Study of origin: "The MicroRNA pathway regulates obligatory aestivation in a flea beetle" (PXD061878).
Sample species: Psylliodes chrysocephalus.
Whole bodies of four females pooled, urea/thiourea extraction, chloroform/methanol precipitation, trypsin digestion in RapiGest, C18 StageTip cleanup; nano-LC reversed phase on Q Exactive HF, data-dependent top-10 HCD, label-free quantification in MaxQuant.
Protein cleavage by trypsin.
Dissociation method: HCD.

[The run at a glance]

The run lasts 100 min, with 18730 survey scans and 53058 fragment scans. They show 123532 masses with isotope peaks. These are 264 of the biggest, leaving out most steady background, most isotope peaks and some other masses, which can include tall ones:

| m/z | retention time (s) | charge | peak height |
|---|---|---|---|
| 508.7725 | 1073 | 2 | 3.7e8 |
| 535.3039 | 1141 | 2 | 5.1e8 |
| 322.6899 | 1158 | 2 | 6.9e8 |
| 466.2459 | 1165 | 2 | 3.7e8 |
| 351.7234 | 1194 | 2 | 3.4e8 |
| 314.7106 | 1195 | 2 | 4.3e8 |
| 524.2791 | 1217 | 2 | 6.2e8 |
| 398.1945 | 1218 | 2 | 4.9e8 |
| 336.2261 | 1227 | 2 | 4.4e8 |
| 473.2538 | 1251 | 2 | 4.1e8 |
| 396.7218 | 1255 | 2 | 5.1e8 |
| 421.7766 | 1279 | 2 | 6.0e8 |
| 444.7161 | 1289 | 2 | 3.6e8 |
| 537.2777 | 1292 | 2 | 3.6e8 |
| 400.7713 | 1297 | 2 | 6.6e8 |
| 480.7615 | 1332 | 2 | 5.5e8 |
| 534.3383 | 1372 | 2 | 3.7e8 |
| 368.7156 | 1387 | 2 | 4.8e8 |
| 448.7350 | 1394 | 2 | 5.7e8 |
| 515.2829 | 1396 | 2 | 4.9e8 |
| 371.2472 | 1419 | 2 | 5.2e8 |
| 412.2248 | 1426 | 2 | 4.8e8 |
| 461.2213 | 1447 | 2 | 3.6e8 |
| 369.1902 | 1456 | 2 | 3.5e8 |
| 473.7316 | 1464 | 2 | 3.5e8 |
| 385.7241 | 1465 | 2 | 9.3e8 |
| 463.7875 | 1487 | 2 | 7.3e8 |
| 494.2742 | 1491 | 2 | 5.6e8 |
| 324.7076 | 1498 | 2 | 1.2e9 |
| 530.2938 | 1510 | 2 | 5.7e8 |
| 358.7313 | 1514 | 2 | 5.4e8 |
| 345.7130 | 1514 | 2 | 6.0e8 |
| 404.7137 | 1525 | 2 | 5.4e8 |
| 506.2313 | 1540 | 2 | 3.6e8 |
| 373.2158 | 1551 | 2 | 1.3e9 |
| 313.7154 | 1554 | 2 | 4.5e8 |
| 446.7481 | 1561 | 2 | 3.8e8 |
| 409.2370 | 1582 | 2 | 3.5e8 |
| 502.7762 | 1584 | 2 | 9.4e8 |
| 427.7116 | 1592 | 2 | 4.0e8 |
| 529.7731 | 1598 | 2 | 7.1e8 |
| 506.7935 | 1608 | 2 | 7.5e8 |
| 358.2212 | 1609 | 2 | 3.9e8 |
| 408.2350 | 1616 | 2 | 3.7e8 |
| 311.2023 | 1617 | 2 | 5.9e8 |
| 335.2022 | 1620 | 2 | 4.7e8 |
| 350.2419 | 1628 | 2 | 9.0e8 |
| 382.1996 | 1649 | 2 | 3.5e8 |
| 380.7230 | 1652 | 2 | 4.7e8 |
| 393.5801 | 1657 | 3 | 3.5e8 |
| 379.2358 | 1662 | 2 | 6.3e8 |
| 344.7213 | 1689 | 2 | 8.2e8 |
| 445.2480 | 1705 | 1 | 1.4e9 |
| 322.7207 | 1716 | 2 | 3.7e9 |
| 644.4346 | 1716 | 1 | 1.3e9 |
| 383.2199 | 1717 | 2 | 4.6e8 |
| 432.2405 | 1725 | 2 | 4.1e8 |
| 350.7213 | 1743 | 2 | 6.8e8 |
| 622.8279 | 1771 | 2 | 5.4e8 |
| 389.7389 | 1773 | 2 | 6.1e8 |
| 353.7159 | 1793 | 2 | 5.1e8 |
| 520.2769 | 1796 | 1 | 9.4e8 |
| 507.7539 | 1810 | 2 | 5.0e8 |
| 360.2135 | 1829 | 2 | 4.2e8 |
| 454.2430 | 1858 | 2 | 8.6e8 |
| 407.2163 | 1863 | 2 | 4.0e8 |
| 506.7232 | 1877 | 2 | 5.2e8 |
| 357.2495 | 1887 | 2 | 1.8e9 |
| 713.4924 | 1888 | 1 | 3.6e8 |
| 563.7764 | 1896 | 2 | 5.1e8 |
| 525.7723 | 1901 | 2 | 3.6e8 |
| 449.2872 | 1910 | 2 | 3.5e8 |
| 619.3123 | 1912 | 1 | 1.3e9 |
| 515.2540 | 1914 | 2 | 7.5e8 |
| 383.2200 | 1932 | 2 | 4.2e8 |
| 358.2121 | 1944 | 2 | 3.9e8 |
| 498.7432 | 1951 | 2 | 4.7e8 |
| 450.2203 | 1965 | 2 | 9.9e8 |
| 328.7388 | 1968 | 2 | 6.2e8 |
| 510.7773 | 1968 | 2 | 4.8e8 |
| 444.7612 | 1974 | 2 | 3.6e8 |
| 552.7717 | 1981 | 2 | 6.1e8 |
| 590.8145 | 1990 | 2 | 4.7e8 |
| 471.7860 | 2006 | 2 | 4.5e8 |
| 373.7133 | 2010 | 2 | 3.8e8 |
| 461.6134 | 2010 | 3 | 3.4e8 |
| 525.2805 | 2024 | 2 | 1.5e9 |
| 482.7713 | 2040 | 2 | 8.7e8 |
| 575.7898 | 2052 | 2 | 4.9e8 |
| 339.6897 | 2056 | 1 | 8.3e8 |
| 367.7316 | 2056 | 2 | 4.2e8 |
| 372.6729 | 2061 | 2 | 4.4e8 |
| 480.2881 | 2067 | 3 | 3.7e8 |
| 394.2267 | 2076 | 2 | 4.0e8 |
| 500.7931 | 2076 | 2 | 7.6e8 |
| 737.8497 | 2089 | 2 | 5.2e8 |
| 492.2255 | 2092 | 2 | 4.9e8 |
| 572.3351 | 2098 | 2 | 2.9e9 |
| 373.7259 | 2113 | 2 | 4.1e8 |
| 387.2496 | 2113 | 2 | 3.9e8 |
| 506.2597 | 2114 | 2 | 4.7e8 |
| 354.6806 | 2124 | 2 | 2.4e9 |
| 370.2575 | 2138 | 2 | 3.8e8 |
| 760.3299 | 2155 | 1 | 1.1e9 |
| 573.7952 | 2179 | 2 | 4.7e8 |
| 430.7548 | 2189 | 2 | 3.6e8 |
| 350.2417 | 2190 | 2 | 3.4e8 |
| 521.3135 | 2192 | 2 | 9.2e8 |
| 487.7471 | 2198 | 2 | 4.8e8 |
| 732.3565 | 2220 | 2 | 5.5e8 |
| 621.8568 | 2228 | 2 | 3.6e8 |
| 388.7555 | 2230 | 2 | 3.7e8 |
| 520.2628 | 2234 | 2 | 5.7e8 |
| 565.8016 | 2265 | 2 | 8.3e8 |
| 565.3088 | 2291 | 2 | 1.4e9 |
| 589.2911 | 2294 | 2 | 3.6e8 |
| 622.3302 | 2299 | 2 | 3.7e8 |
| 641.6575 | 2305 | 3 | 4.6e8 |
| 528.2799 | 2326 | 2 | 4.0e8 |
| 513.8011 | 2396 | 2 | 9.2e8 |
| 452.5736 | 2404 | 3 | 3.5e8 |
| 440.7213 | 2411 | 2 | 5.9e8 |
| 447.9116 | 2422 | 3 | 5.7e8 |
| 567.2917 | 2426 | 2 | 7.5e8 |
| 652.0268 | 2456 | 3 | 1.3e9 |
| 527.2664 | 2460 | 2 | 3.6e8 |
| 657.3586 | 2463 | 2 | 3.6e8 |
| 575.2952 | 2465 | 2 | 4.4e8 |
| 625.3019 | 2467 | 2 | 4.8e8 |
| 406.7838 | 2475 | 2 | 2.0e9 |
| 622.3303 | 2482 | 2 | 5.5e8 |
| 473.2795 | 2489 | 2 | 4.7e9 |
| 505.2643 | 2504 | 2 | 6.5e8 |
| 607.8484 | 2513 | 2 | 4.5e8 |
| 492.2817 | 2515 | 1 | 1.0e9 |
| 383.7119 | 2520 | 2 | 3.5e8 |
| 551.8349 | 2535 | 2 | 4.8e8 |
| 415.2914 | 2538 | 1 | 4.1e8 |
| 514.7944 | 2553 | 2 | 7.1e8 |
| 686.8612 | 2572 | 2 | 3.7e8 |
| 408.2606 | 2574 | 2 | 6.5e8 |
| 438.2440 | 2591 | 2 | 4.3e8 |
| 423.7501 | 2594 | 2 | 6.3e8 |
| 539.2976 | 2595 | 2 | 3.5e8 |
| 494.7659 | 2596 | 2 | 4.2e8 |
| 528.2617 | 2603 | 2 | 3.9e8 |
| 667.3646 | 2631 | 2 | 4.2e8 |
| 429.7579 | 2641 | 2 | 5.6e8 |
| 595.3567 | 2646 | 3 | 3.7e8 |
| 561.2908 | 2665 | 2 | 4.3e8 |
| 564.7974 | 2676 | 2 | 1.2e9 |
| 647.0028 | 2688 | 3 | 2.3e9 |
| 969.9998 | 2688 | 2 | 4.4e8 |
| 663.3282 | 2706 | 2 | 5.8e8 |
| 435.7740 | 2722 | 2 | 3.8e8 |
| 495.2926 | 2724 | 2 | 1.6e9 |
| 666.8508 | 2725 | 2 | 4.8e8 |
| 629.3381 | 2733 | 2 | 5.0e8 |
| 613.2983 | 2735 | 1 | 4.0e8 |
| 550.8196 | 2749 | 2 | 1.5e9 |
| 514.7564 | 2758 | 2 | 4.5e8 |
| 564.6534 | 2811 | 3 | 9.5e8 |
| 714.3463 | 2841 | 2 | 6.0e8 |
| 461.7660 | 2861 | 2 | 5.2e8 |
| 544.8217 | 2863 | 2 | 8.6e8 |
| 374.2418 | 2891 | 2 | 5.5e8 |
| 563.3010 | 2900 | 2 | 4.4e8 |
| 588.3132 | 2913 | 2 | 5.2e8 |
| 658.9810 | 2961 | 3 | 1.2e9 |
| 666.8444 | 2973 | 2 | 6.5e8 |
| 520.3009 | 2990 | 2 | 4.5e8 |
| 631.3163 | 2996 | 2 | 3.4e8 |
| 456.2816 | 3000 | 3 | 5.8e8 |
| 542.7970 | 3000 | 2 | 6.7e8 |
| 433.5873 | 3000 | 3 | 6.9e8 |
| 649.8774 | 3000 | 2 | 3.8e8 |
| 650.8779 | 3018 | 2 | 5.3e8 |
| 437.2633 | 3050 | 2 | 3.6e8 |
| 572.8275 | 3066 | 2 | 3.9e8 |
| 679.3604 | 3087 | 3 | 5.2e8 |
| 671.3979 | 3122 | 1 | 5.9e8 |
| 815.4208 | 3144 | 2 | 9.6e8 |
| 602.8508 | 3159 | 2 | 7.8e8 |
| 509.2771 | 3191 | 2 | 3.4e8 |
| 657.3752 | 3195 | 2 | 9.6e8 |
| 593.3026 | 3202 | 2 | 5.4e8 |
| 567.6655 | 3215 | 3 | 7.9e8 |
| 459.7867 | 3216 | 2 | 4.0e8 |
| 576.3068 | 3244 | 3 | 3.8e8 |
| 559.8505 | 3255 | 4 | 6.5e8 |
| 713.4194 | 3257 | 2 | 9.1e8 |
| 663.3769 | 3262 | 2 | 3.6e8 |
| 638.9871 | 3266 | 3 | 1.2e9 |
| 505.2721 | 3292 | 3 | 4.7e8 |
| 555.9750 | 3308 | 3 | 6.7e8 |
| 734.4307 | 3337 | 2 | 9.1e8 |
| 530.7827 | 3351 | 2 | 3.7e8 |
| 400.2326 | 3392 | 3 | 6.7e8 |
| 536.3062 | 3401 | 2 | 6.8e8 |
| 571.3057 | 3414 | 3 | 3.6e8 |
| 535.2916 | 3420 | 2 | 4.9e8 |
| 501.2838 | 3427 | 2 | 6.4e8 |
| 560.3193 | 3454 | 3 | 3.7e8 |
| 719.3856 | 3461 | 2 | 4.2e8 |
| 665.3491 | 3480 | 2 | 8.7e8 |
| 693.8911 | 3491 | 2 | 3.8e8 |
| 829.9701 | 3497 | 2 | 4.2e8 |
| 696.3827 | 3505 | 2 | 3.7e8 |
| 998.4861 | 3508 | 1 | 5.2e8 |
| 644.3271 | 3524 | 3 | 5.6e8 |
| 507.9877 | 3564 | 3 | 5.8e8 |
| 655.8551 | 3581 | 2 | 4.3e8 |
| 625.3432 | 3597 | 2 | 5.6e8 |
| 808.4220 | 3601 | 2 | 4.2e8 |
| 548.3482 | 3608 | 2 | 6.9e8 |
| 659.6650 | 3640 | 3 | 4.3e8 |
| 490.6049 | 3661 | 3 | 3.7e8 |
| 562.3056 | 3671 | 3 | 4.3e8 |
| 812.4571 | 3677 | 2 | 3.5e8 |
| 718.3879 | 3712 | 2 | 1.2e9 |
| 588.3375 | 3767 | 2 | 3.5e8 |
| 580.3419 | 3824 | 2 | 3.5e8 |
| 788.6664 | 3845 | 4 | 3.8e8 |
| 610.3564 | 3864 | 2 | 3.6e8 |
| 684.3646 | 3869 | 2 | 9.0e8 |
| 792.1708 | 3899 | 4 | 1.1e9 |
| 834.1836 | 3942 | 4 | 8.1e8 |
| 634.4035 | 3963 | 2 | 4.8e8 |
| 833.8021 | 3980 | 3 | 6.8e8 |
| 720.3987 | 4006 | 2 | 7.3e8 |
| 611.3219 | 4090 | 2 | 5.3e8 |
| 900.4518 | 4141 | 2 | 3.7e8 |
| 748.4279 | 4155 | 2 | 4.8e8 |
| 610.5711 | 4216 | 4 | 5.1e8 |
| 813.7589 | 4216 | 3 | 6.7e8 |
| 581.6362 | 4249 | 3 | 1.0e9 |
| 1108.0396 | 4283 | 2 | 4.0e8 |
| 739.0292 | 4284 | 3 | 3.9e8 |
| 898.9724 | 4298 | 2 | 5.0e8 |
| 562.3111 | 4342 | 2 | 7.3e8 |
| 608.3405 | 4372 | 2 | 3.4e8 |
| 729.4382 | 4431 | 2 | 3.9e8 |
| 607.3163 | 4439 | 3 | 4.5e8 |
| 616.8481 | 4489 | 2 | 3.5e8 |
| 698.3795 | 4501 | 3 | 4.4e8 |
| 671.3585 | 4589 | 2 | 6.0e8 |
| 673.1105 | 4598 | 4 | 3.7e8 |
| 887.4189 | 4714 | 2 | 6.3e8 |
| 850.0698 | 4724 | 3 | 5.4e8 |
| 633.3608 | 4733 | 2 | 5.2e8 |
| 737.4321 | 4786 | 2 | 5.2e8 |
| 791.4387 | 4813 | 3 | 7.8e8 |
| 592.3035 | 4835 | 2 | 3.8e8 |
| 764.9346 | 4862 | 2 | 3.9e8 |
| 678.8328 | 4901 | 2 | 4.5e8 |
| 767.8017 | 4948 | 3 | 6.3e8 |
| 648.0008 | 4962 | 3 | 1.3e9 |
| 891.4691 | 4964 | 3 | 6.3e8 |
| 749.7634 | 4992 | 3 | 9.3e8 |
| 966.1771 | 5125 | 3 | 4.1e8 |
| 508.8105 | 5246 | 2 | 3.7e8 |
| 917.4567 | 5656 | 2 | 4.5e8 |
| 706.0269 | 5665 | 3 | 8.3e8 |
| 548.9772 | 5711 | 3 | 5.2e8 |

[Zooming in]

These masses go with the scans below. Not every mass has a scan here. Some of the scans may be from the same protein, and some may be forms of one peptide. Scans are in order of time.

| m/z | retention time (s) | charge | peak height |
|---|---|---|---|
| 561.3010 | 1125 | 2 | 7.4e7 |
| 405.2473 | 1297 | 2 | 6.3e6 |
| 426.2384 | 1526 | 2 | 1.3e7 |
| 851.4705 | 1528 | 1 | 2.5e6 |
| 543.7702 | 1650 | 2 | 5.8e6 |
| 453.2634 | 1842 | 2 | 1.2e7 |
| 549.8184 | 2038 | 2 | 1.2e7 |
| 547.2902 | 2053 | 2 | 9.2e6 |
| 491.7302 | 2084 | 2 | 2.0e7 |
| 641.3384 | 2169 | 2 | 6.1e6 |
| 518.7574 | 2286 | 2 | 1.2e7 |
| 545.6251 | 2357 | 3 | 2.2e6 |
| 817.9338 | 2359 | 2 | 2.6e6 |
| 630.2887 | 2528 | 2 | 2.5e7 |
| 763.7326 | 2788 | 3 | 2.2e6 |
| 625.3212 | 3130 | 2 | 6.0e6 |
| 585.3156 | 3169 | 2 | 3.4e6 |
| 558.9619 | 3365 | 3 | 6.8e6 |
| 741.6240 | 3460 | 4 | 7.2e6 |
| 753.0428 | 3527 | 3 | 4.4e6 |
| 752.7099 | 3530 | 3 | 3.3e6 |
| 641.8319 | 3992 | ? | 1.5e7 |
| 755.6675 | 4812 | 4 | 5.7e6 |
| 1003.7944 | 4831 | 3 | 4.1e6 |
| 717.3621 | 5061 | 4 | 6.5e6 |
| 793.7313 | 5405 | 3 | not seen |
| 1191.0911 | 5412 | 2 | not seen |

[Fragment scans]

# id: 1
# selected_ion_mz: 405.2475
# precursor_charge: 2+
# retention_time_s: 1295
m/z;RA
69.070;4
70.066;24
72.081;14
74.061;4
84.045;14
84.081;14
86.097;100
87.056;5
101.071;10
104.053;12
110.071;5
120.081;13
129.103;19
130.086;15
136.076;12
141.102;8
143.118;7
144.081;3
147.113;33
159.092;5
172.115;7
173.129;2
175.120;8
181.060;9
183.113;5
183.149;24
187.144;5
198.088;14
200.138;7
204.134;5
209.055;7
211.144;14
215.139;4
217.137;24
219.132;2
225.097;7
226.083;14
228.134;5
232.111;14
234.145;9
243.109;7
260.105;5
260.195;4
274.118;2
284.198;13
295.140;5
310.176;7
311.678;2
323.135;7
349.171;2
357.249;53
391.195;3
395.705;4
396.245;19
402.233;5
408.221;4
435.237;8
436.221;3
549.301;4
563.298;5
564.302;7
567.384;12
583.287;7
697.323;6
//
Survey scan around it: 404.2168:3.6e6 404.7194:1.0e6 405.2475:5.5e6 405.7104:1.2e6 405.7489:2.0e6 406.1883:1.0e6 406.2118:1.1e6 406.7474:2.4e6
Peak identities:
y1	147.113
y2	260.195
y3	357.249
y5	567.384
y5++	284.198
b2	243.109
y1-H2O	129.103
y1-NH3	130.086
b2-H2O	225.097
b2-NH3	226.083
b3-NH3	323.135
b4-H2O	435.237
b4-NH3	436.221
a1	101.071
precursor-H2O++	396.245
int. PI-CO	183.149
int. PI	211.144
immonium P	70.066
immonium Q-NH3	84.045
immonium K-NH3	84.081
immonium L/I	86.097
immonium N	87.056
Candidate sequences:
  QNPIPIK | good
Source protein: Clathrin light chain (PSYICH_LOCUS816, A0A9P0CGU8)

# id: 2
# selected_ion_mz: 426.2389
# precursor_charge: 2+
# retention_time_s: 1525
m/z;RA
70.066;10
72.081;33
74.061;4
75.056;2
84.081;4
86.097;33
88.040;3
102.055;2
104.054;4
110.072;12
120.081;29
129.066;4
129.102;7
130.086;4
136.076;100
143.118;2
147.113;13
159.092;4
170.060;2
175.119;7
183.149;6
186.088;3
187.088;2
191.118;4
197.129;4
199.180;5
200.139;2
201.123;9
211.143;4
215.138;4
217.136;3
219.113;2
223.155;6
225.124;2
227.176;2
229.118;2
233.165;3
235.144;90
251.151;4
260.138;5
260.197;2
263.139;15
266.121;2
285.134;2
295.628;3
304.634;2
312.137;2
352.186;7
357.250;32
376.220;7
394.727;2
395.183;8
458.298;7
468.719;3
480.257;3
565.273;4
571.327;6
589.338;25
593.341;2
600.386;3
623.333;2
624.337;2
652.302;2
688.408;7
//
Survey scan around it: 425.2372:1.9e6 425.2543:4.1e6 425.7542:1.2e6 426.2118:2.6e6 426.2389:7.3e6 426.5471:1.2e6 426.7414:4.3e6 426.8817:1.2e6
Peak identities:
y1	147.113
y2	260.197
y3	357.250
y4	458.298
y5	589.338
y6	688.408
b2	263.139
y1-H2O	129.102
y1-NH3	130.086
y5-H2O	571.327
a2	235.144
int. PI-CO	183.149
int. PI	211.143
immonium P	70.066
immonium V	72.081
immonium T	74.061
immonium K-NH3	84.081
immonium L/I	86.097
immonium M	104.054
immonium Y	136.076
Candidate sequences:
  YVMTPIK | firm
Source protein: Protein Malvolio (PSYICH_LOCUS1651, A0A9P0CGS7)

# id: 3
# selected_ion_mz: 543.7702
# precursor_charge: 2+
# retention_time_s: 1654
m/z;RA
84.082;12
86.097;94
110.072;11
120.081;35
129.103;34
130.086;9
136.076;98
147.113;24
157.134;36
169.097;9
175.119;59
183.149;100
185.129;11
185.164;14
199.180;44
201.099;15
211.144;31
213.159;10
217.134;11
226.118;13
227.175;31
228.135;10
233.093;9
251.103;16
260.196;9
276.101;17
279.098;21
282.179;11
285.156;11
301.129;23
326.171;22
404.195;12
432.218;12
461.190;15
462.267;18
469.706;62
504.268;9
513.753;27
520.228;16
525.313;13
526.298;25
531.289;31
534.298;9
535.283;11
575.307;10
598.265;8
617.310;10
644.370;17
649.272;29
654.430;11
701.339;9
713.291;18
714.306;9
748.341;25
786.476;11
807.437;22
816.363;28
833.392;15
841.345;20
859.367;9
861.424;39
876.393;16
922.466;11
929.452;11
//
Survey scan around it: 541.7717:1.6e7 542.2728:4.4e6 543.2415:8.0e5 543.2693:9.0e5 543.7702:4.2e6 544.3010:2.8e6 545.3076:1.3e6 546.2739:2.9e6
Peak identities:
y1	175.119
y3	432.218
y4	531.289
y5	644.370
y6	807.437
y7	922.466
b2	279.098
a2	251.103
immonium L/I	86.097
immonium Y	136.076
Candidate sequences:
  YDYLVQER as its M+1 isotope | firm
Source protein: Amidase domain-containing protein (PSYICH_LOCUS2241, A0A9P0CDJ4)

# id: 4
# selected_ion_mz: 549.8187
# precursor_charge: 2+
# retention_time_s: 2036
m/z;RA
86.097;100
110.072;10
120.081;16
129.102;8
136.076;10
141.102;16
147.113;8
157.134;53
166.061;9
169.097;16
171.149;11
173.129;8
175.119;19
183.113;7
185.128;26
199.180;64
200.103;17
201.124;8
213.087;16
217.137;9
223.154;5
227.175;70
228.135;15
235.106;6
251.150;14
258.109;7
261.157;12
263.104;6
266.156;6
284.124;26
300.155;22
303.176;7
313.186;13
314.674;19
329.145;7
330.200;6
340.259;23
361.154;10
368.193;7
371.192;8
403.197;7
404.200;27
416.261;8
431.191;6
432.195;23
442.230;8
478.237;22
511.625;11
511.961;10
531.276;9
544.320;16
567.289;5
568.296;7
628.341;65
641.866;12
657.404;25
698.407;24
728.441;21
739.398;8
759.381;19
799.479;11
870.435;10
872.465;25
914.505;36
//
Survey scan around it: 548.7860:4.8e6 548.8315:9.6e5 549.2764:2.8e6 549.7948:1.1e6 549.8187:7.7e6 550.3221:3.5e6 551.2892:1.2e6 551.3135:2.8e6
Peak identities:
y1	175.119
y2	303.176
y3	416.261
y4	544.320
y5	657.404
y6	728.441
y7	799.479
y8	914.505
b2	185.128
b3	300.155
b4	371.192
b5	442.230
a2	157.134
int. DAA	258.109
int. ALQ	313.186
immonium L/I	86.097
Candidate sequences:
  ALDAALQIQR | firm
Source protein: GYF domain-containing protein (PSYICH_LOCUS213, A0A9P0CF71)

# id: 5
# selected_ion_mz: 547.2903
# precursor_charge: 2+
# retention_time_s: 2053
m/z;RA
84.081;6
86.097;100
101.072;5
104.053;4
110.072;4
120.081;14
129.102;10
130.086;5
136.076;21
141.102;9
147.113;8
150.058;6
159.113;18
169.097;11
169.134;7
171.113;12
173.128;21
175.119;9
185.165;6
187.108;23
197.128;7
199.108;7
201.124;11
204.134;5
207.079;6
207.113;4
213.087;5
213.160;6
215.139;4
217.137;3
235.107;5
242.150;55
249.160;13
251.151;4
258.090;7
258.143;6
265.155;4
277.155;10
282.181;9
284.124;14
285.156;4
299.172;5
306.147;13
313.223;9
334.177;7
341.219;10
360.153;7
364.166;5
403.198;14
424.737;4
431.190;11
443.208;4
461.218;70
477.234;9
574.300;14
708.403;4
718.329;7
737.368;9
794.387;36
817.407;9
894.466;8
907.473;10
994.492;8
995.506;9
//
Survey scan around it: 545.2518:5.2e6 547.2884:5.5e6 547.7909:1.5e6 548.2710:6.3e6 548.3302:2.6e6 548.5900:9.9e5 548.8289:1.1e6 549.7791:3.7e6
Peak identities:
y1	147.113
y2	204.134
y3	364.166
y4	461.218
y5	574.300
y6	737.368
y7	794.387
y8	907.473
y9	994.492
b2	187.108
y1-H2O	129.102
y1-NH3	130.086
y4-H2O	443.208
b2-H2O	169.097
b3-H2O	282.181
a2	159.113
int. IG	171.113
int. SI-CO	173.128
int. SI	201.124
int. YL-CO	249.160
int. PC[Carbamidomethyl]	258.090
int. SIG	258.143
int. YL	277.155
int. IGY	334.177
immonium K-NH3	84.081
immonium L/I	86.097
immonium Y	136.076
Candidate sequences:
  VSIGYLPC[Carbamidomethyl]GK | firm
Source protein: GTP cyclohydrolase 1 (PSYICH_LOCUS7958, A0A9P0CPS0)

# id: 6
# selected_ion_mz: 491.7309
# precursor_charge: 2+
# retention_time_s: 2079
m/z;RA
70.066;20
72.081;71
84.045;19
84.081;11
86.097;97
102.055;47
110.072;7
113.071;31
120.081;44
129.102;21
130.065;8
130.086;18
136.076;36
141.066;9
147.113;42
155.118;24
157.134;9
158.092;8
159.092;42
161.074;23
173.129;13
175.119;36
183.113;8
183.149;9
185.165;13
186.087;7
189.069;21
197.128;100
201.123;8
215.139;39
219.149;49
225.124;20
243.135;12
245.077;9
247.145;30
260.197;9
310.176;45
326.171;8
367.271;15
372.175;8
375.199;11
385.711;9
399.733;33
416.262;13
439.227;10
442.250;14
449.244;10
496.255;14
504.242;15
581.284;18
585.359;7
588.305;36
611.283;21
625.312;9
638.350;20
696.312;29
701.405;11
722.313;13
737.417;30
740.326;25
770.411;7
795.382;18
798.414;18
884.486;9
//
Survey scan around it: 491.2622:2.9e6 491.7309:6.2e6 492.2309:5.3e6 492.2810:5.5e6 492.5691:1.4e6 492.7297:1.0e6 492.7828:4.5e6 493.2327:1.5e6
Peak identities:
y1	147.113
y2	310.176
y3	496.255
y4	611.283
y5	740.326
b2	243.135
b3	372.175
y1-H2O	129.102
y1-NH3	130.086
y5-H2O	722.313
b2-H2O	225.124
a1	102.055
a2	215.139
immonium E-H2O	84.045
immonium K-NH3	84.081
immonium L/I	86.097
immonium Y	136.076
immonium W	159.092
Candidate sequences:
  ELEDWYK | firm
Source protein: Clathrin light chain (PSYICH_LOCUS816, A0A9P0CGU8)

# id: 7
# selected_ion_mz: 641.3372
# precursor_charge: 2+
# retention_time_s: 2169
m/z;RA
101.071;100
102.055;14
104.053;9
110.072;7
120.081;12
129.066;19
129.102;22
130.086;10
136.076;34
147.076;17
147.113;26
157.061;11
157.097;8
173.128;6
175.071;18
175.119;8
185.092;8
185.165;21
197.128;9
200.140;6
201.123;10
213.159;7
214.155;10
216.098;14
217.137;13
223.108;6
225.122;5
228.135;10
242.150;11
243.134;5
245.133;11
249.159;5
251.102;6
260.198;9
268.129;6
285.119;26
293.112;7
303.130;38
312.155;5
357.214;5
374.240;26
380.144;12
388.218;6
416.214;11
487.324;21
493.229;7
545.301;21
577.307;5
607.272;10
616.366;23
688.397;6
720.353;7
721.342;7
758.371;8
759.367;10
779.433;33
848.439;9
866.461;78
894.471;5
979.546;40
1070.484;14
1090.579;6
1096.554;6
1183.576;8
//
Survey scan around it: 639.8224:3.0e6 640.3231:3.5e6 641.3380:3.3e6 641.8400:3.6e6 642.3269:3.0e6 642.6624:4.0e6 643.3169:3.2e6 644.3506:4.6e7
Peak identities:
y1	147.113
y2	260.198
y3	374.240
y4	487.324
y5	616.366
y6	779.433
y7	866.461
y8	979.546
b2	175.071
b3	303.130
b4	416.214
y1-H2O	129.102
y1-NH3	130.086
y3-NH3	357.214
y9-NH3	1090.579
y9-H2O++	545.301
b2-H2O	157.061
b3-H2O	285.119
a2	147.076
a4	388.218
int. LS-CO	173.128
int. IN-CO	200.140
int. LS	201.123
int. QL-CO	214.155
int. SQ	216.098
int. SY-CO	223.108
int. EI-H2O	225.122
int. IN	228.135
int. QL	242.150
int. EI	243.134
int. SY	251.102
int. YE	293.112
int. SYE	380.144
int. LSYE	493.229
immonium Q	101.071
immonium E	102.055
immonium Y	136.076
Candidate sequences:
  SSQLSYEINIK | firm
Source protein: RING-type domain-containing protein (PSYICH_LOCUS12629, A0A9P0CYV5)

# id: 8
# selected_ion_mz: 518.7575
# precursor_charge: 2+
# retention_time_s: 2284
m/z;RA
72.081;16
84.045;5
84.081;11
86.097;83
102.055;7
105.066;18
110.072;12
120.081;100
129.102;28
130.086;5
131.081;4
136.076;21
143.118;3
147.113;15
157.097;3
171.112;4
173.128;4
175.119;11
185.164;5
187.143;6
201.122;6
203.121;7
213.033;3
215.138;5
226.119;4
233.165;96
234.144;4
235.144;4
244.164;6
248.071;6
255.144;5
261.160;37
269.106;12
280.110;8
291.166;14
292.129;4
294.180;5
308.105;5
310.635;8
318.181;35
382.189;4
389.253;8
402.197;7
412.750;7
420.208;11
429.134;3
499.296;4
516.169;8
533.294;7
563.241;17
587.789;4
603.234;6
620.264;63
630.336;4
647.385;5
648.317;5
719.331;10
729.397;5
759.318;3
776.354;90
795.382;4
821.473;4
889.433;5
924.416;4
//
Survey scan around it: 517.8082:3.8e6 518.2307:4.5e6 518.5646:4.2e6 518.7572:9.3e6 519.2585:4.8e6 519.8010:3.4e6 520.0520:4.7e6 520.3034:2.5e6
Peak identities:
y1	175.119
y4	563.241
y5	620.264
y5++	310.635
y6	719.331
y7	776.354
y8	889.433
b2	261.160
b3	318.181
y5-NH3	603.234
a2	233.165
int. GV-CO	129.102
int. LG-CO	143.118
int. GV	157.097
int. LG	171.112
immonium V	72.081
immonium L/I	86.097
immonium F	120.081
Candidate sequences:
  FLGVGPMC[Carbamidomethyl]R | firm
Source protein: Amidase domain-containing protein (PSYICH_LOCUS2241, A0A9P0CDJ4)
Likely also present: SC[Carbamidomethyl]MHIEFDIEGSK, 3+, precursor 518.23. Ions: y1 147.113, y2 234.144, b2 248.071, y3 291.166, y4 420.208, b4 516.169, y5 533.294, y6 648.317, y7 795.382

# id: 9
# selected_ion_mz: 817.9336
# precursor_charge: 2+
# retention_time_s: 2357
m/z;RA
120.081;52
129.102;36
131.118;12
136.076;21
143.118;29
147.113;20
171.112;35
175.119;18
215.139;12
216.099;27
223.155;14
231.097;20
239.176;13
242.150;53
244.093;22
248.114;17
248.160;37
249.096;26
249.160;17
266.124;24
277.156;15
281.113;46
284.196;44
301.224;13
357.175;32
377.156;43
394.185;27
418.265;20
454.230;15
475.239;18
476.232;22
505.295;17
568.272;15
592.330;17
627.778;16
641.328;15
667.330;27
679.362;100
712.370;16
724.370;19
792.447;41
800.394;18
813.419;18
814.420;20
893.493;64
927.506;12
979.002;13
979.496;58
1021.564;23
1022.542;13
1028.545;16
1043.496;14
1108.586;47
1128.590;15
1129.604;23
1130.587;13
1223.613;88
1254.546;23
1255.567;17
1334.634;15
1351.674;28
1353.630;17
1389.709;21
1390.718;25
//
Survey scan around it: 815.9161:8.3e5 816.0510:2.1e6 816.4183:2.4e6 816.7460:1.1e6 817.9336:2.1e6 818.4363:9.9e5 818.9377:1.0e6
Peak identities:
y1	147.113
y2	248.160
y4	418.265
y5	505.295
y6	592.330
y7	679.362
y8	792.447
y9	893.493
y11	1108.586
y12	1223.613
y13	1351.674
b2	171.112
b3	284.196
y1-H2O	129.102
y13-NH3	1334.634
y13-H2O++	667.330
a2	143.118
int. TI	215.139
int. SQ	216.099
int. LQ	242.150
int. QD	244.093
int. LQD	357.175
Candidate sequences:
  GLLQDSQTISSSGITK | firm
Source protein: Ubiquitin-like domain-containing protein (PSYICH_LOCUS15493, A0A9P0GNV4)

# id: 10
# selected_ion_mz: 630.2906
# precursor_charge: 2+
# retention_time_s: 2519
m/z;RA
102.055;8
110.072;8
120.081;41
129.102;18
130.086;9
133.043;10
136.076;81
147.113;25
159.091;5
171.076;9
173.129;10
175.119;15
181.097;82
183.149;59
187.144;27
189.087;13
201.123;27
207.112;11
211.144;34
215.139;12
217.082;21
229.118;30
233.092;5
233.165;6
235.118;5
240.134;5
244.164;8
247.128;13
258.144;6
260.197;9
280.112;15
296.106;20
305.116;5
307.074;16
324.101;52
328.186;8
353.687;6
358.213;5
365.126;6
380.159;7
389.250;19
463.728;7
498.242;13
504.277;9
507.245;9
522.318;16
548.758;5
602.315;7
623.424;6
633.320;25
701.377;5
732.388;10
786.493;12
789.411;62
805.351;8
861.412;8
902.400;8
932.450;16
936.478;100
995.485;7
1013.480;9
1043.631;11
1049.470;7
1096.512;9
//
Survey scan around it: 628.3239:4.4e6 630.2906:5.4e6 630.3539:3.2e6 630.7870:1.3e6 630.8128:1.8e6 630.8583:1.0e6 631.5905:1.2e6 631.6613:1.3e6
Peak identities:
y1	175.119
y3	389.250
y4	504.277
y5	633.320
y6	732.388
y7	789.411
y8	936.478
y9	1096.512
y9++	548.758
b2	324.101
a2	296.106
int. C[Carbamidomethyl]FG	365.126
immonium E	102.055
immonium F	120.081
immonium C(cam)	133.043
immonium Y	136.076
Candidate sequences:
  YC[Carbamidomethyl]FGVEDTLR | firm
Source protein: Eukaryotic peptide chain release factor subunit 1 (PSYICH_LOCUS9178, A0A9P0CZV7)

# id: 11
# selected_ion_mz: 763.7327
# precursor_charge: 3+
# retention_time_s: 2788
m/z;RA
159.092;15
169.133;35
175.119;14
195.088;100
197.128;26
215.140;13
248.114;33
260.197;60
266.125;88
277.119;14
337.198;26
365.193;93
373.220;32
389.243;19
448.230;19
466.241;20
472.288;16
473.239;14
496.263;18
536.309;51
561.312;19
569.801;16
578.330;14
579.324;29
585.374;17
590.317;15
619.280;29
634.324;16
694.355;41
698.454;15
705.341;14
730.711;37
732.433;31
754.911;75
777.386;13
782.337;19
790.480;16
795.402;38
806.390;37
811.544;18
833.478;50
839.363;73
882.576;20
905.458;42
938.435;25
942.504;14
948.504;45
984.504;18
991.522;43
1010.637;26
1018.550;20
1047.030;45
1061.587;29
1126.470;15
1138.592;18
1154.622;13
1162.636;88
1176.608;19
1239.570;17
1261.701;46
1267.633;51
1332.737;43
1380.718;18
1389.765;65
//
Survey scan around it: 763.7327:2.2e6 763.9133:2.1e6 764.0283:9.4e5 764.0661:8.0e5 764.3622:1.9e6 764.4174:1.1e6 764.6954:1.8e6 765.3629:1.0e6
Peak identities:
y5	590.317
y6	705.341
y7	806.390
y8	905.458
y9	1018.550
y11	1176.608
y19++	1047.030
y20+++	730.711
b2	197.128
b6	578.330
b8	790.480
a2	169.133
Candidate sequences:
  VPPNGLVIYC[Carbamidomethyl]GTIVTDEGKEK | good
Source protein: Eukaryotic peptide chain release factor subunit 1 (PSYICH_LOCUS9178, A0A9P0CZV7)

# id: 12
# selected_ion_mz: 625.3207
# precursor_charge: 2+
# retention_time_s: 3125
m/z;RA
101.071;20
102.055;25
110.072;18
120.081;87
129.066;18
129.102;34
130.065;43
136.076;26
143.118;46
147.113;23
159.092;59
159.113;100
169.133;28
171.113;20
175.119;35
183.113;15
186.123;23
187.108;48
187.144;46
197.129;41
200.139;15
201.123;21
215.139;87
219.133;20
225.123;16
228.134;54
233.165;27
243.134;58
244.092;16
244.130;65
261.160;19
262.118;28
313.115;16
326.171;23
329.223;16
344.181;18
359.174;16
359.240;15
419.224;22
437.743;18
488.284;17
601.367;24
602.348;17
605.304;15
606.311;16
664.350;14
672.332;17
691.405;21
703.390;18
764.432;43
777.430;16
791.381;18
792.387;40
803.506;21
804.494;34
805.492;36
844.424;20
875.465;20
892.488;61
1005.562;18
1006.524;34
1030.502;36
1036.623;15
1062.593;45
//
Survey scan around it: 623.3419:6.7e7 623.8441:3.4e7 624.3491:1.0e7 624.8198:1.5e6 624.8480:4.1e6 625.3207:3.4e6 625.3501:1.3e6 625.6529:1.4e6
Peak identities:
y1	175.119
y3	359.240
y5	602.348
y6	703.390
a2	187.108
immonium F	120.081
immonium W	159.092
Candidate sequences:
  VDFNATWGAIR | good
Source protein: Cullin N-terminal domain-containing protein (PSYICH_LOCUS12507, A0A9P0GJB7)
Likely also present: SVGIQYLEAIR, 2+, precursor 624.85. Ions: b3 244.130, y4 488.284, y5 601.367, y6 764.432, y7 892.488, y9 1062.593

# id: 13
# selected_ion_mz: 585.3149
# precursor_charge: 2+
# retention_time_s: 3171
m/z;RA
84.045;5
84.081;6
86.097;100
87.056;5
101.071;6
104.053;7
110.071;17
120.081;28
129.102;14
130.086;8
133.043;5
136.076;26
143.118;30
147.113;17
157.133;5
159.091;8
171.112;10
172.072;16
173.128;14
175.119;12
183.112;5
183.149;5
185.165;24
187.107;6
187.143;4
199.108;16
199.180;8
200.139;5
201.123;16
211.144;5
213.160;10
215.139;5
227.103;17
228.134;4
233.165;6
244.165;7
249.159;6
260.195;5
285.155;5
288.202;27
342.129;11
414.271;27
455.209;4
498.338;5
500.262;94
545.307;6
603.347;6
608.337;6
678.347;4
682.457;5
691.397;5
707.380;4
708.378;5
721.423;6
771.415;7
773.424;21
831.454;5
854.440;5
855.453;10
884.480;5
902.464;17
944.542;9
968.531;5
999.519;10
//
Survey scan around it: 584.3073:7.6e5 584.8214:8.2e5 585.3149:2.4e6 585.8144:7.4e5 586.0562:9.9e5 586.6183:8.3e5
Peak identities:
y1	147.113
y2	260.195
y4	414.271
y5	545.307
y7	773.424
y8	902.464
y9	999.519
y9++	500.262
b2	171.112
y1-H2O	129.102
y1-NH3	130.086
a2	143.118
int. LP-CO	183.149
int. PE-CO	199.108
int. LP	211.144
int. PE	227.103
int. PED	342.129
immonium E-H2O	84.045
immonium K-NH3	84.081
immonium L/I	86.097
immonium M	104.053
Candidate sequences:
  GLPEDIMPGIK | firm
Source protein: Ubiquitin-like domain-containing protein (PSYICH_LOCUS15493, A0A9P0GNV4)

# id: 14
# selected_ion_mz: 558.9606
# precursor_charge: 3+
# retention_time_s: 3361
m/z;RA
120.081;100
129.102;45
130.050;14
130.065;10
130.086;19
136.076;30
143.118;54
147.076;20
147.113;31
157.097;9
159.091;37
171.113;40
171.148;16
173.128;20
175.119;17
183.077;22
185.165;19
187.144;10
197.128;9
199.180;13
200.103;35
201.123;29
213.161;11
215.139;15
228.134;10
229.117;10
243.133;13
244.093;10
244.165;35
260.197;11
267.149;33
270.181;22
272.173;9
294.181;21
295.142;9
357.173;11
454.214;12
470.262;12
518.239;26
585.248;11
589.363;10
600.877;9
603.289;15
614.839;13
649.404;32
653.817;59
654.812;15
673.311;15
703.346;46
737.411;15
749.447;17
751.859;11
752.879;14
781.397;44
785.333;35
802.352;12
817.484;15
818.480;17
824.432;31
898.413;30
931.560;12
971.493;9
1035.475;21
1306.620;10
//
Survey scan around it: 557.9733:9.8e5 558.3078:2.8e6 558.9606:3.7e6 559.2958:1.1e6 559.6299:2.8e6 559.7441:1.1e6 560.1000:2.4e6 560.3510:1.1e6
Peak identities:
y1	147.113
y2	294.181
y3	454.214
y4	585.248
y6	785.333
y7	898.413
y8	1035.475
y8++	518.239
y10++	603.289
y11	1306.620
y11++	653.817
y12++	703.346
y13++	752.879
y14++	781.397
b2	171.113
b3	270.181
y1-H2O	129.102
y1-NH3	130.086
a2	143.118
int. GV	157.097
int. VT-CO	173.128
int. VT	201.123
immonium F	120.081
Candidate sequences:
  LGVVTGLHLAEMC[Carbamidomethyl]FK | firm
Source protein: Protein Malvolio (PSYICH_LOCUS1651, A0A9P0CGS7)

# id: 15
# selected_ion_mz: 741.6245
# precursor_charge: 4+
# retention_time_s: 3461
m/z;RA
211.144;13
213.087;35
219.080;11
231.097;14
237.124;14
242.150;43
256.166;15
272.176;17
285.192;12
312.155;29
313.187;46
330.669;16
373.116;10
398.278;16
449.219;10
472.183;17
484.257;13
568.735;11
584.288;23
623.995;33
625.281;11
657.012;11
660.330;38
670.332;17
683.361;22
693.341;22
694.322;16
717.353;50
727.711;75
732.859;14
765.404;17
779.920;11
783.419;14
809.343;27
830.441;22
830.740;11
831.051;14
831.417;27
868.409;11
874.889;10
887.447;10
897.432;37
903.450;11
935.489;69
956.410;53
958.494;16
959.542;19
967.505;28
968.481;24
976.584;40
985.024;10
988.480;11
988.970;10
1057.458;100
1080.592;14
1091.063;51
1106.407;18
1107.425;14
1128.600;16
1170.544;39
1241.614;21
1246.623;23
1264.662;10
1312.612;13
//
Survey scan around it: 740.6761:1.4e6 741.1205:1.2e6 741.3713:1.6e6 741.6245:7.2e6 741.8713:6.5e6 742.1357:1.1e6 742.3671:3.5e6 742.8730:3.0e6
Peak identities:
y6	660.330
y6++	330.669
y7	717.353
y8	830.441
y9	958.494
y11	1128.600
y22+++	830.740
b3	256.166
b23-H2O++	1241.614
Candidate sequences:
  GVVSEPIDDHEEYHILGIQLGPTEASR as its M+2 isotope | good
Source protein: Ubiquitin-like domain-containing protein (PSYICH_LOCUS15493, A0A9P0GNV4)

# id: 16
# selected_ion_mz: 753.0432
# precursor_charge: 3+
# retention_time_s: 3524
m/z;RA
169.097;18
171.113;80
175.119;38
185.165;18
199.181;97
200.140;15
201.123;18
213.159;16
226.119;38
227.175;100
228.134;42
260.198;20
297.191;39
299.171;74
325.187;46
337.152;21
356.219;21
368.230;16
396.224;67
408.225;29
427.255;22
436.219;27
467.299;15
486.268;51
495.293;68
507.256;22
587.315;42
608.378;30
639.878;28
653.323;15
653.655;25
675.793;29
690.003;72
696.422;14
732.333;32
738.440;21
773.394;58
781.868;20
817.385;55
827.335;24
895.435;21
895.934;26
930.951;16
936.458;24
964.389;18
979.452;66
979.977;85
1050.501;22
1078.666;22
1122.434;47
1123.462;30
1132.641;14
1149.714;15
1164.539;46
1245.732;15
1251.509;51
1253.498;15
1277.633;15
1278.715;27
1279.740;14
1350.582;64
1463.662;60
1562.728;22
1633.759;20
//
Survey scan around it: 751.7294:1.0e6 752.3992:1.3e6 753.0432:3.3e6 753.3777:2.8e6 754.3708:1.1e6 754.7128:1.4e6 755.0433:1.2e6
Peak identities:
y1	175.119
y6	827.335
y7	964.389
y10	1251.509
y11	1350.582
y11++	675.793
y12	1463.662
y12++	732.333
y13	1562.728
y13++	781.868
y14	1633.759
y14++	817.385
y16++	895.435
y17++	930.951
y18+++	653.323
b2	171.113
b3	299.171
b4	396.224
b6-NH3	507.256
a4	368.230
int. PAG	226.119
int. AGV	228.134
int. VQP	325.187
int. PAGVAV	495.293
y18+++ isotope	653.655
y16++ isotope	895.934
Candidate sequences:
  AVQPAGVAVIVEGTHMC[Carbamidomethyl]MVMR as its M+1 isotope | firm
Source protein: GTP cyclohydrolase 1 (PSYICH_LOCUS7958, A0A9P0CPS0)

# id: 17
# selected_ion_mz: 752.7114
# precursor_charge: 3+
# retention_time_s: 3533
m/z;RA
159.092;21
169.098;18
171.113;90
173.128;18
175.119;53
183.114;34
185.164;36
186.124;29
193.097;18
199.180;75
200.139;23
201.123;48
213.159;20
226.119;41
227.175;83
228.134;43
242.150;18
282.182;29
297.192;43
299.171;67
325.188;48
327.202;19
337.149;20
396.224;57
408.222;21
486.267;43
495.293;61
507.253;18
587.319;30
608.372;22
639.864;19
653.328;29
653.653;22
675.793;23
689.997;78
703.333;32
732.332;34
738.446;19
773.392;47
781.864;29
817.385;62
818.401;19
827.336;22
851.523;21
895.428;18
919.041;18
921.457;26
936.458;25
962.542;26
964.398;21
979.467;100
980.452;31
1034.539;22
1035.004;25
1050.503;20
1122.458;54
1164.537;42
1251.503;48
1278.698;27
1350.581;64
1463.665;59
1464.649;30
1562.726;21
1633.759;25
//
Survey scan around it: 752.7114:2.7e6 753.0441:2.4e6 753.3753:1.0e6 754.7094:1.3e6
Peak identities:
y1	175.119
y6	827.336
y7	964.398
y9	1122.458
y10	1251.503
y11	1350.581
y11++	675.793
y12	1463.665
y12++	732.332
y13	1562.726
y13++	781.864
y14	1633.759
y14++	817.385
y16++	895.428
y18++	979.467
b2	171.113
b3	299.171
b4	396.224
y19-NH3++	1035.004
b6-NH3	507.253
int. PAG	226.119
int. AGV	228.134
int. VQP	325.188
int. GVAV	327.202
int. PAGVAV	495.293
Candidate sequences:
  AVQPAGVAVIVEGTHMC[Carbamidomethyl]MVMR | firm
Source protein: GTP cyclohydrolase 1 (PSYICH_LOCUS7958, A0A9P0CPS0)

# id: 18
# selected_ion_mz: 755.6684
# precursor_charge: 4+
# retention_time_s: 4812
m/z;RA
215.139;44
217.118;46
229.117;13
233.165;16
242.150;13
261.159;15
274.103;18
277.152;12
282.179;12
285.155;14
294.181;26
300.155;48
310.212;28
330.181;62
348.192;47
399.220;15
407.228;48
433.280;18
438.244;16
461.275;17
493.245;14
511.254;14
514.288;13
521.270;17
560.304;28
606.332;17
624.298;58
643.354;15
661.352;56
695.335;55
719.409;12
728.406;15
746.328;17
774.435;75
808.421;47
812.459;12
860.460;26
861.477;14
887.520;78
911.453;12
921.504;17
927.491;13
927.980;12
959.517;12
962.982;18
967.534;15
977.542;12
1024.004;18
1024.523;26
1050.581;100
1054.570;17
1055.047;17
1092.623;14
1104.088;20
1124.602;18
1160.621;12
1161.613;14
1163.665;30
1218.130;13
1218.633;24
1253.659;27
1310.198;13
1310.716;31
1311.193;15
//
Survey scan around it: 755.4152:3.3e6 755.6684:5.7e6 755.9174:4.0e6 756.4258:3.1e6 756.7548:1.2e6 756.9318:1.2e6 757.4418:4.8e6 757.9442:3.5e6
Peak identities:
y2	294.181
y6	624.298
y7	695.335
y8	808.421
y9	921.504
b3	300.155
b4	399.220
b9	959.517
y2-NH3	277.152
Candidate sequences:
  VAEVATQLFITNDKPNIAGLILAGSADFK as its M+3 isotope | good
Source protein: Eukaryotic peptide chain release factor subunit 1 (PSYICH_LOCUS9178, A0A9P0CZV7)

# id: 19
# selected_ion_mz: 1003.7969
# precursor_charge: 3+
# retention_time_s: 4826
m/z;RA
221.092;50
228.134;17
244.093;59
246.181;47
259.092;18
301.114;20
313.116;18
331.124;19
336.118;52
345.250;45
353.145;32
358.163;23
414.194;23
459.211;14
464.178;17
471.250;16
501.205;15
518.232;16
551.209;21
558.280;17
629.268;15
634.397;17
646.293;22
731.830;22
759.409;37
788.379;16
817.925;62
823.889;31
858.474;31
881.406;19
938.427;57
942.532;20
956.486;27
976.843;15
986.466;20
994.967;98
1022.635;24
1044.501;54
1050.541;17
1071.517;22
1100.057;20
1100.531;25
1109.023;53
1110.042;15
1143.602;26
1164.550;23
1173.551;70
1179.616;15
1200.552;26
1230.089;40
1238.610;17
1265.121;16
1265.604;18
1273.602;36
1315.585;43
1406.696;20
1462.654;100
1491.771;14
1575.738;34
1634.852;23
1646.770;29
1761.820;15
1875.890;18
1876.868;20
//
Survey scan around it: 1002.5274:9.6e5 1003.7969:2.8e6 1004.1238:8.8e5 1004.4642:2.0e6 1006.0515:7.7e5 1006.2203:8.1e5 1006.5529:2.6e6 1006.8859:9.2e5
Peak identities:
y2	246.181
y3	345.250
y8	956.486
y9	1071.517
y10	1200.552
y11	1315.585
y12	1462.654
y12++	731.830
y13	1575.738
y13++	788.379
y14	1646.770
y14++	823.889
y15++	881.406
y16++	938.427
y17++	994.967
y18++	1044.501
y19++	1109.023
y20++	1173.551
y21++	1230.089
y22++	1273.602
b2	221.092
b3	336.118
b4	464.178
b5	551.209
y20-H2O++	1164.550
int. LN	228.134
int. DQ	244.093
int. EE	259.092
int. NDA	301.114
int. DQS-H2O	313.116
int. DQS	331.124
int. EEV	358.163
int. SLEE	459.211
Candidate sequences:
  GYDQSLEEVLNDAIFDEDHDEMVVVK | firm
Source protein: GTP cyclohydrolase 1 (PSYICH_LOCUS7958, A0A9P0CPS0)

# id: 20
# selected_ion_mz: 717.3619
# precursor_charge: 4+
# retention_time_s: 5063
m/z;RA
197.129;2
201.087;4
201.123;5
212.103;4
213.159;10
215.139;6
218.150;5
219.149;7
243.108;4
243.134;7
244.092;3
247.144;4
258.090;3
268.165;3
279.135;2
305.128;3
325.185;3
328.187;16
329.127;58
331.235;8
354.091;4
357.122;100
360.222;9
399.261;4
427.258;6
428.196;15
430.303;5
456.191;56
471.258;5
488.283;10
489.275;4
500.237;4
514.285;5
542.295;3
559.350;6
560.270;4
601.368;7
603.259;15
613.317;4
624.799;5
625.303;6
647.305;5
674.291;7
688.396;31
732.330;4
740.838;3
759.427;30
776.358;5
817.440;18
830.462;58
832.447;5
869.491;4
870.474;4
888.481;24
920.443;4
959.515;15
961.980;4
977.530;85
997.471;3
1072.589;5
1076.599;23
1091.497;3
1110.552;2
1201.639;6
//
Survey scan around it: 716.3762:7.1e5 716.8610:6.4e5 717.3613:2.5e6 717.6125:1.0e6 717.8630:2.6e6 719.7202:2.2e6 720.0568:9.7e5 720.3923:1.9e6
Peak identities:
y3	360.222
y4	488.283
y5	601.368
y6	688.396
y7	817.440
y8	888.481
y9	959.515
y10	1072.589
y11	1201.639
b2	213.159
b3	328.187
b4	427.258
b5	514.285
b9	920.443
b11	1091.497
y4-NH3	471.258
y8-H2O	870.474
a4	399.261
int. GGE	244.092
Candidate sequences:
  LVDVSYGGENGFNQAIELAAESLQNVK as its M+1 isotope | firm
Source protein: Eukaryotic peptide chain release factor subunit 1 (PSYICH_LOCUS9178, A0A9P0CZV7)

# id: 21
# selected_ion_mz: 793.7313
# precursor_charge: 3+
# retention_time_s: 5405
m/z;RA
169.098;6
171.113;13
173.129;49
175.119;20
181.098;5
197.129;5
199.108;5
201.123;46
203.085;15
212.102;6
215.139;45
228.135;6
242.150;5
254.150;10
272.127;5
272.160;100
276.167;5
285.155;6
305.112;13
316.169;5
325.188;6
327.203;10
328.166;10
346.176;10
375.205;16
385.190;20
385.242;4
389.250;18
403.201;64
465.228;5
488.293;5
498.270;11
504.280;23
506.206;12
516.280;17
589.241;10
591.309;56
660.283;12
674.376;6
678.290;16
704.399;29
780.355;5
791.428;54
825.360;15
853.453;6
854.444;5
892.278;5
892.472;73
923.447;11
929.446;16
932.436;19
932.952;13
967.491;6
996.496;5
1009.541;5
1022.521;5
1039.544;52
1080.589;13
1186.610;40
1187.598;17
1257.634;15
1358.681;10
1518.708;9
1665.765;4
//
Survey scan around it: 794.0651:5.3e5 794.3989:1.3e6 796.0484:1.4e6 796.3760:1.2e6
Peak identities:
y1	175.119
y2	276.167
y3	389.250
y4	504.280
y5	591.309
y6	704.399
y7	791.428
y8	892.472
y9	1039.544
y10	1186.610
y11	1257.634
y12	1358.681
y13	1518.708
y14	1665.765
y16++	932.436
b2	201.123
b3	272.160
b4	403.201
b5	516.280
y9-NH3	1022.521
y16-H2O++	923.447
b3-H2O	254.150
b4-H2O	385.190
b5-H2O	498.270
a2	173.129
a4	375.205
a5	488.293
int. PT-CO	171.113
int. PT-H2O	181.098
int. LT-H2O	197.129
int. PT	199.108
int. AM	203.085
int. LT	215.139
int. IAM	316.169
int. PTF-H2O	328.166
int. PTF	346.176
int. PTFC[Carbamidomethyl]	506.206
int. PTFC[Carbamidomethyl]TA	678.290
Candidate sequences:
  SIAMIPTFC[Carbamidomethyl]TAFFTSLSDLTR | firm
Source protein: Protein Malvolio (PSYICH_LOCUS1651, A0A9P0CGS7)

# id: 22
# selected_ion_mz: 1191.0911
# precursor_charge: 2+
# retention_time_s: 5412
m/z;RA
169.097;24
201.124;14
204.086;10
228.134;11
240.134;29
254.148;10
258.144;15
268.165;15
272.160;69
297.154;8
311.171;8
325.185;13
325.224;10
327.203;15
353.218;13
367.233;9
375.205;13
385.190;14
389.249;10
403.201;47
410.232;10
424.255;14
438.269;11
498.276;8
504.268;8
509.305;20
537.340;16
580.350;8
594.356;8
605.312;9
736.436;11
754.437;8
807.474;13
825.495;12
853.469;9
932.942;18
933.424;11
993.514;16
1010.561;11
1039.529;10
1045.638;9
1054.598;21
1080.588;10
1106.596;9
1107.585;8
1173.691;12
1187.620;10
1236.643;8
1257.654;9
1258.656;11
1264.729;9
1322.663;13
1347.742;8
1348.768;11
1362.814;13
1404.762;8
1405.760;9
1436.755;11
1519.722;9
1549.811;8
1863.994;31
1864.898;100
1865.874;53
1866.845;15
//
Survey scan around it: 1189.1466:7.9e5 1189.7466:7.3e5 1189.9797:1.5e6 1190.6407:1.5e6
Peak identities:
y3	389.249
y4	504.268
y9	1039.529
y11	1257.654
b2	201.124
b3	272.160
b4	403.201
b3-H2O	254.148
b4-H2O	385.190
b5-H2O	498.276
a4	375.205
y11 isotope	1258.656
Candidate sequences:
  SIAMIPTFC[Carbamidomethyl]TAFFTSLSDLTR as its M+2 isotope | good
Source protein: Protein Malvolio (PSYICH_LOCUS1651, A0A9P0CGS7)

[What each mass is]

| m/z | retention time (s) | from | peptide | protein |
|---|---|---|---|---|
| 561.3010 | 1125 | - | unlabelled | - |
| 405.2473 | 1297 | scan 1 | QNPIPIK | Clathrin light chain (A0A9P0CGU8) |
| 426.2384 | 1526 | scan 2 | YVMTPIK | Protein Malvolio (A0A9P0CGS7) |
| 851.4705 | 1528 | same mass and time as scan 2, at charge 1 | YVMTPIK | Protein Malvolio (A0A9P0CGS7) |
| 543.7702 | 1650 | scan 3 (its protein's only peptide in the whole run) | YDYLVQER as its M+1 isotope | Amidase domain-containing protein (A0A9P0CDJ4) (rests on one peptide) |
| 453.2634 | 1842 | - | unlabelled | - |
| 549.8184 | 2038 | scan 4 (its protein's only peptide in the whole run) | ALDAALQIQR | GYF domain-containing protein (A0A9P0CF71) (rests on one peptide) |
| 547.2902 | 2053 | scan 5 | VSIGYLPC[Carbamidomethyl]GK | GTP cyclohydrolase 1 (A0A9P0CPS0) |
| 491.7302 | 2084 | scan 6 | ELEDWYK | Clathrin light chain (A0A9P0CGU8) |
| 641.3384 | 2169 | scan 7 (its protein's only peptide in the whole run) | SSQLSYEINIK | RING-type domain-containing protein (A0A9P0CYV5) (rests on one peptide) |
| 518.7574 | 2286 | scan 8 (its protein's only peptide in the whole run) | FLGVGPMC[Carbamidomethyl]R | Amidase domain-containing protein (A0A9P0CDJ4) (rests on one peptide) |
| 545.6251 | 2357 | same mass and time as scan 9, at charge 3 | GLLQDSQTISSSGITK | Ubiquitin-like domain-containing protein (A0A9P0GNV4) |
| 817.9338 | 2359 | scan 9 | GLLQDSQTISSSGITK | Ubiquitin-like domain-containing protein (A0A9P0GNV4) |
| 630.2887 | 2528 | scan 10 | YC[Carbamidomethyl]FGVEDTLR | Eukaryotic peptide chain release factor subunit 1 (A0A9P0CZV7) |
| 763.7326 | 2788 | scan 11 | VPPNGLVIYC[Carbamidomethyl]GTIVTDEGKEK | Eukaryotic peptide chain release factor subunit 1 (A0A9P0CZV7) |
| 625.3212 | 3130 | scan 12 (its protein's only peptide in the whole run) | VDFNATWGAIR | Cullin N-terminal domain-containing protein (A0A9P0GJB7) (rests on one peptide) |
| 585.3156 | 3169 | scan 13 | GLPEDIMPGIK | Ubiquitin-like domain-containing protein (A0A9P0GNV4) |
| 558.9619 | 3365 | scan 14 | LGVVTGLHLAEMC[Carbamidomethyl]FK | Protein Malvolio (A0A9P0CGS7) |
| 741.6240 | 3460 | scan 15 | GVVSEPIDDHEEYHILGIQLGPTEASR as its M+2 isotope | Ubiquitin-like domain-containing protein (A0A9P0GNV4) |
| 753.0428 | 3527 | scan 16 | AVQPAGVAVIVEGTHMC[Carbamidomethyl]MVMR as its M+1 isotope | GTP cyclohydrolase 1 (A0A9P0CPS0) |
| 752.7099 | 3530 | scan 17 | AVQPAGVAVIVEGTHMC[Carbamidomethyl]MVMR | GTP cyclohydrolase 1 (A0A9P0CPS0) |
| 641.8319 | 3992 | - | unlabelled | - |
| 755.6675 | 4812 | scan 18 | VAEVATQLFITNDKPNIAGLILAGSADFK as its M+3 isotope | Eukaryotic peptide chain release factor subunit 1 (A0A9P0CZV7) |
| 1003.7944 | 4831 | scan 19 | GYDQSLEEVLNDAIFDEDHDEMVVVK | GTP cyclohydrolase 1 (A0A9P0CPS0) |
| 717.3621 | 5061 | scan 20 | LVDVSYGGENGFNQAIELAAESLQNVK as its M+1 isotope | Eukaryotic peptide chain release factor subunit 1 (A0A9P0CZV7) |
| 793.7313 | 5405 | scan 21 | SIAMIPTFC[Carbamidomethyl]TAFFTSLSDLTR | Protein Malvolio (A0A9P0CGS7) |
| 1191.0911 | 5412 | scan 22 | SIAMIPTFC[Carbamidomethyl]TAFFTSLSDLTR as its M+2 isotope | Protein Malvolio (A0A9P0CGS7) |

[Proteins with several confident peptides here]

- Scans 1 and 6: 2 peptides of Clathrin light chain (PSYICH_LOCUS816, A0A9P0CGU8). These scans cover residues 133-139 and 204-210 of its 212 residues.
- Scans 2, 14, 21 and 22: 3 peptides of Protein Malvolio (PSYICH_LOCUS1651, A0A9P0CGS7). These scans cover residues 108-122, 405-425 and 536-542 of its 549 residues.
- Scans 3 and 8: 2 peptides of Amidase domain-containing protein (PSYICH_LOCUS2241, A0A9P0CDJ4). These scans cover residues 267-275 and 422-429 of its 530 residues.
- Scans 5, 16, 17 and 19: 3 peptides of GTP cyclohydrolase 1 (PSYICH_LOCUS7958, A0A9P0CPS0). These scans cover residues 113-138, 157-166 and 201-221 of its 256 residues.
- Scans 9, 13 and 15: 3 peptides of Ubiquitin-like domain-containing protein (PSYICH_LOCUS15493, A0A9P0GNV4). These scans cover residues 121-136, 187-197 and 248-274 of its 299 residues.
- Scans 10, 11, 18 and 20: 4 peptides of Eukaryotic peptide chain release factor subunit 1 (PSYICH_LOCUS9178, A0A9P0CZV7). These scans cover residues 88-108, 205-233, 253-279 and 301-310 of its 438 residues.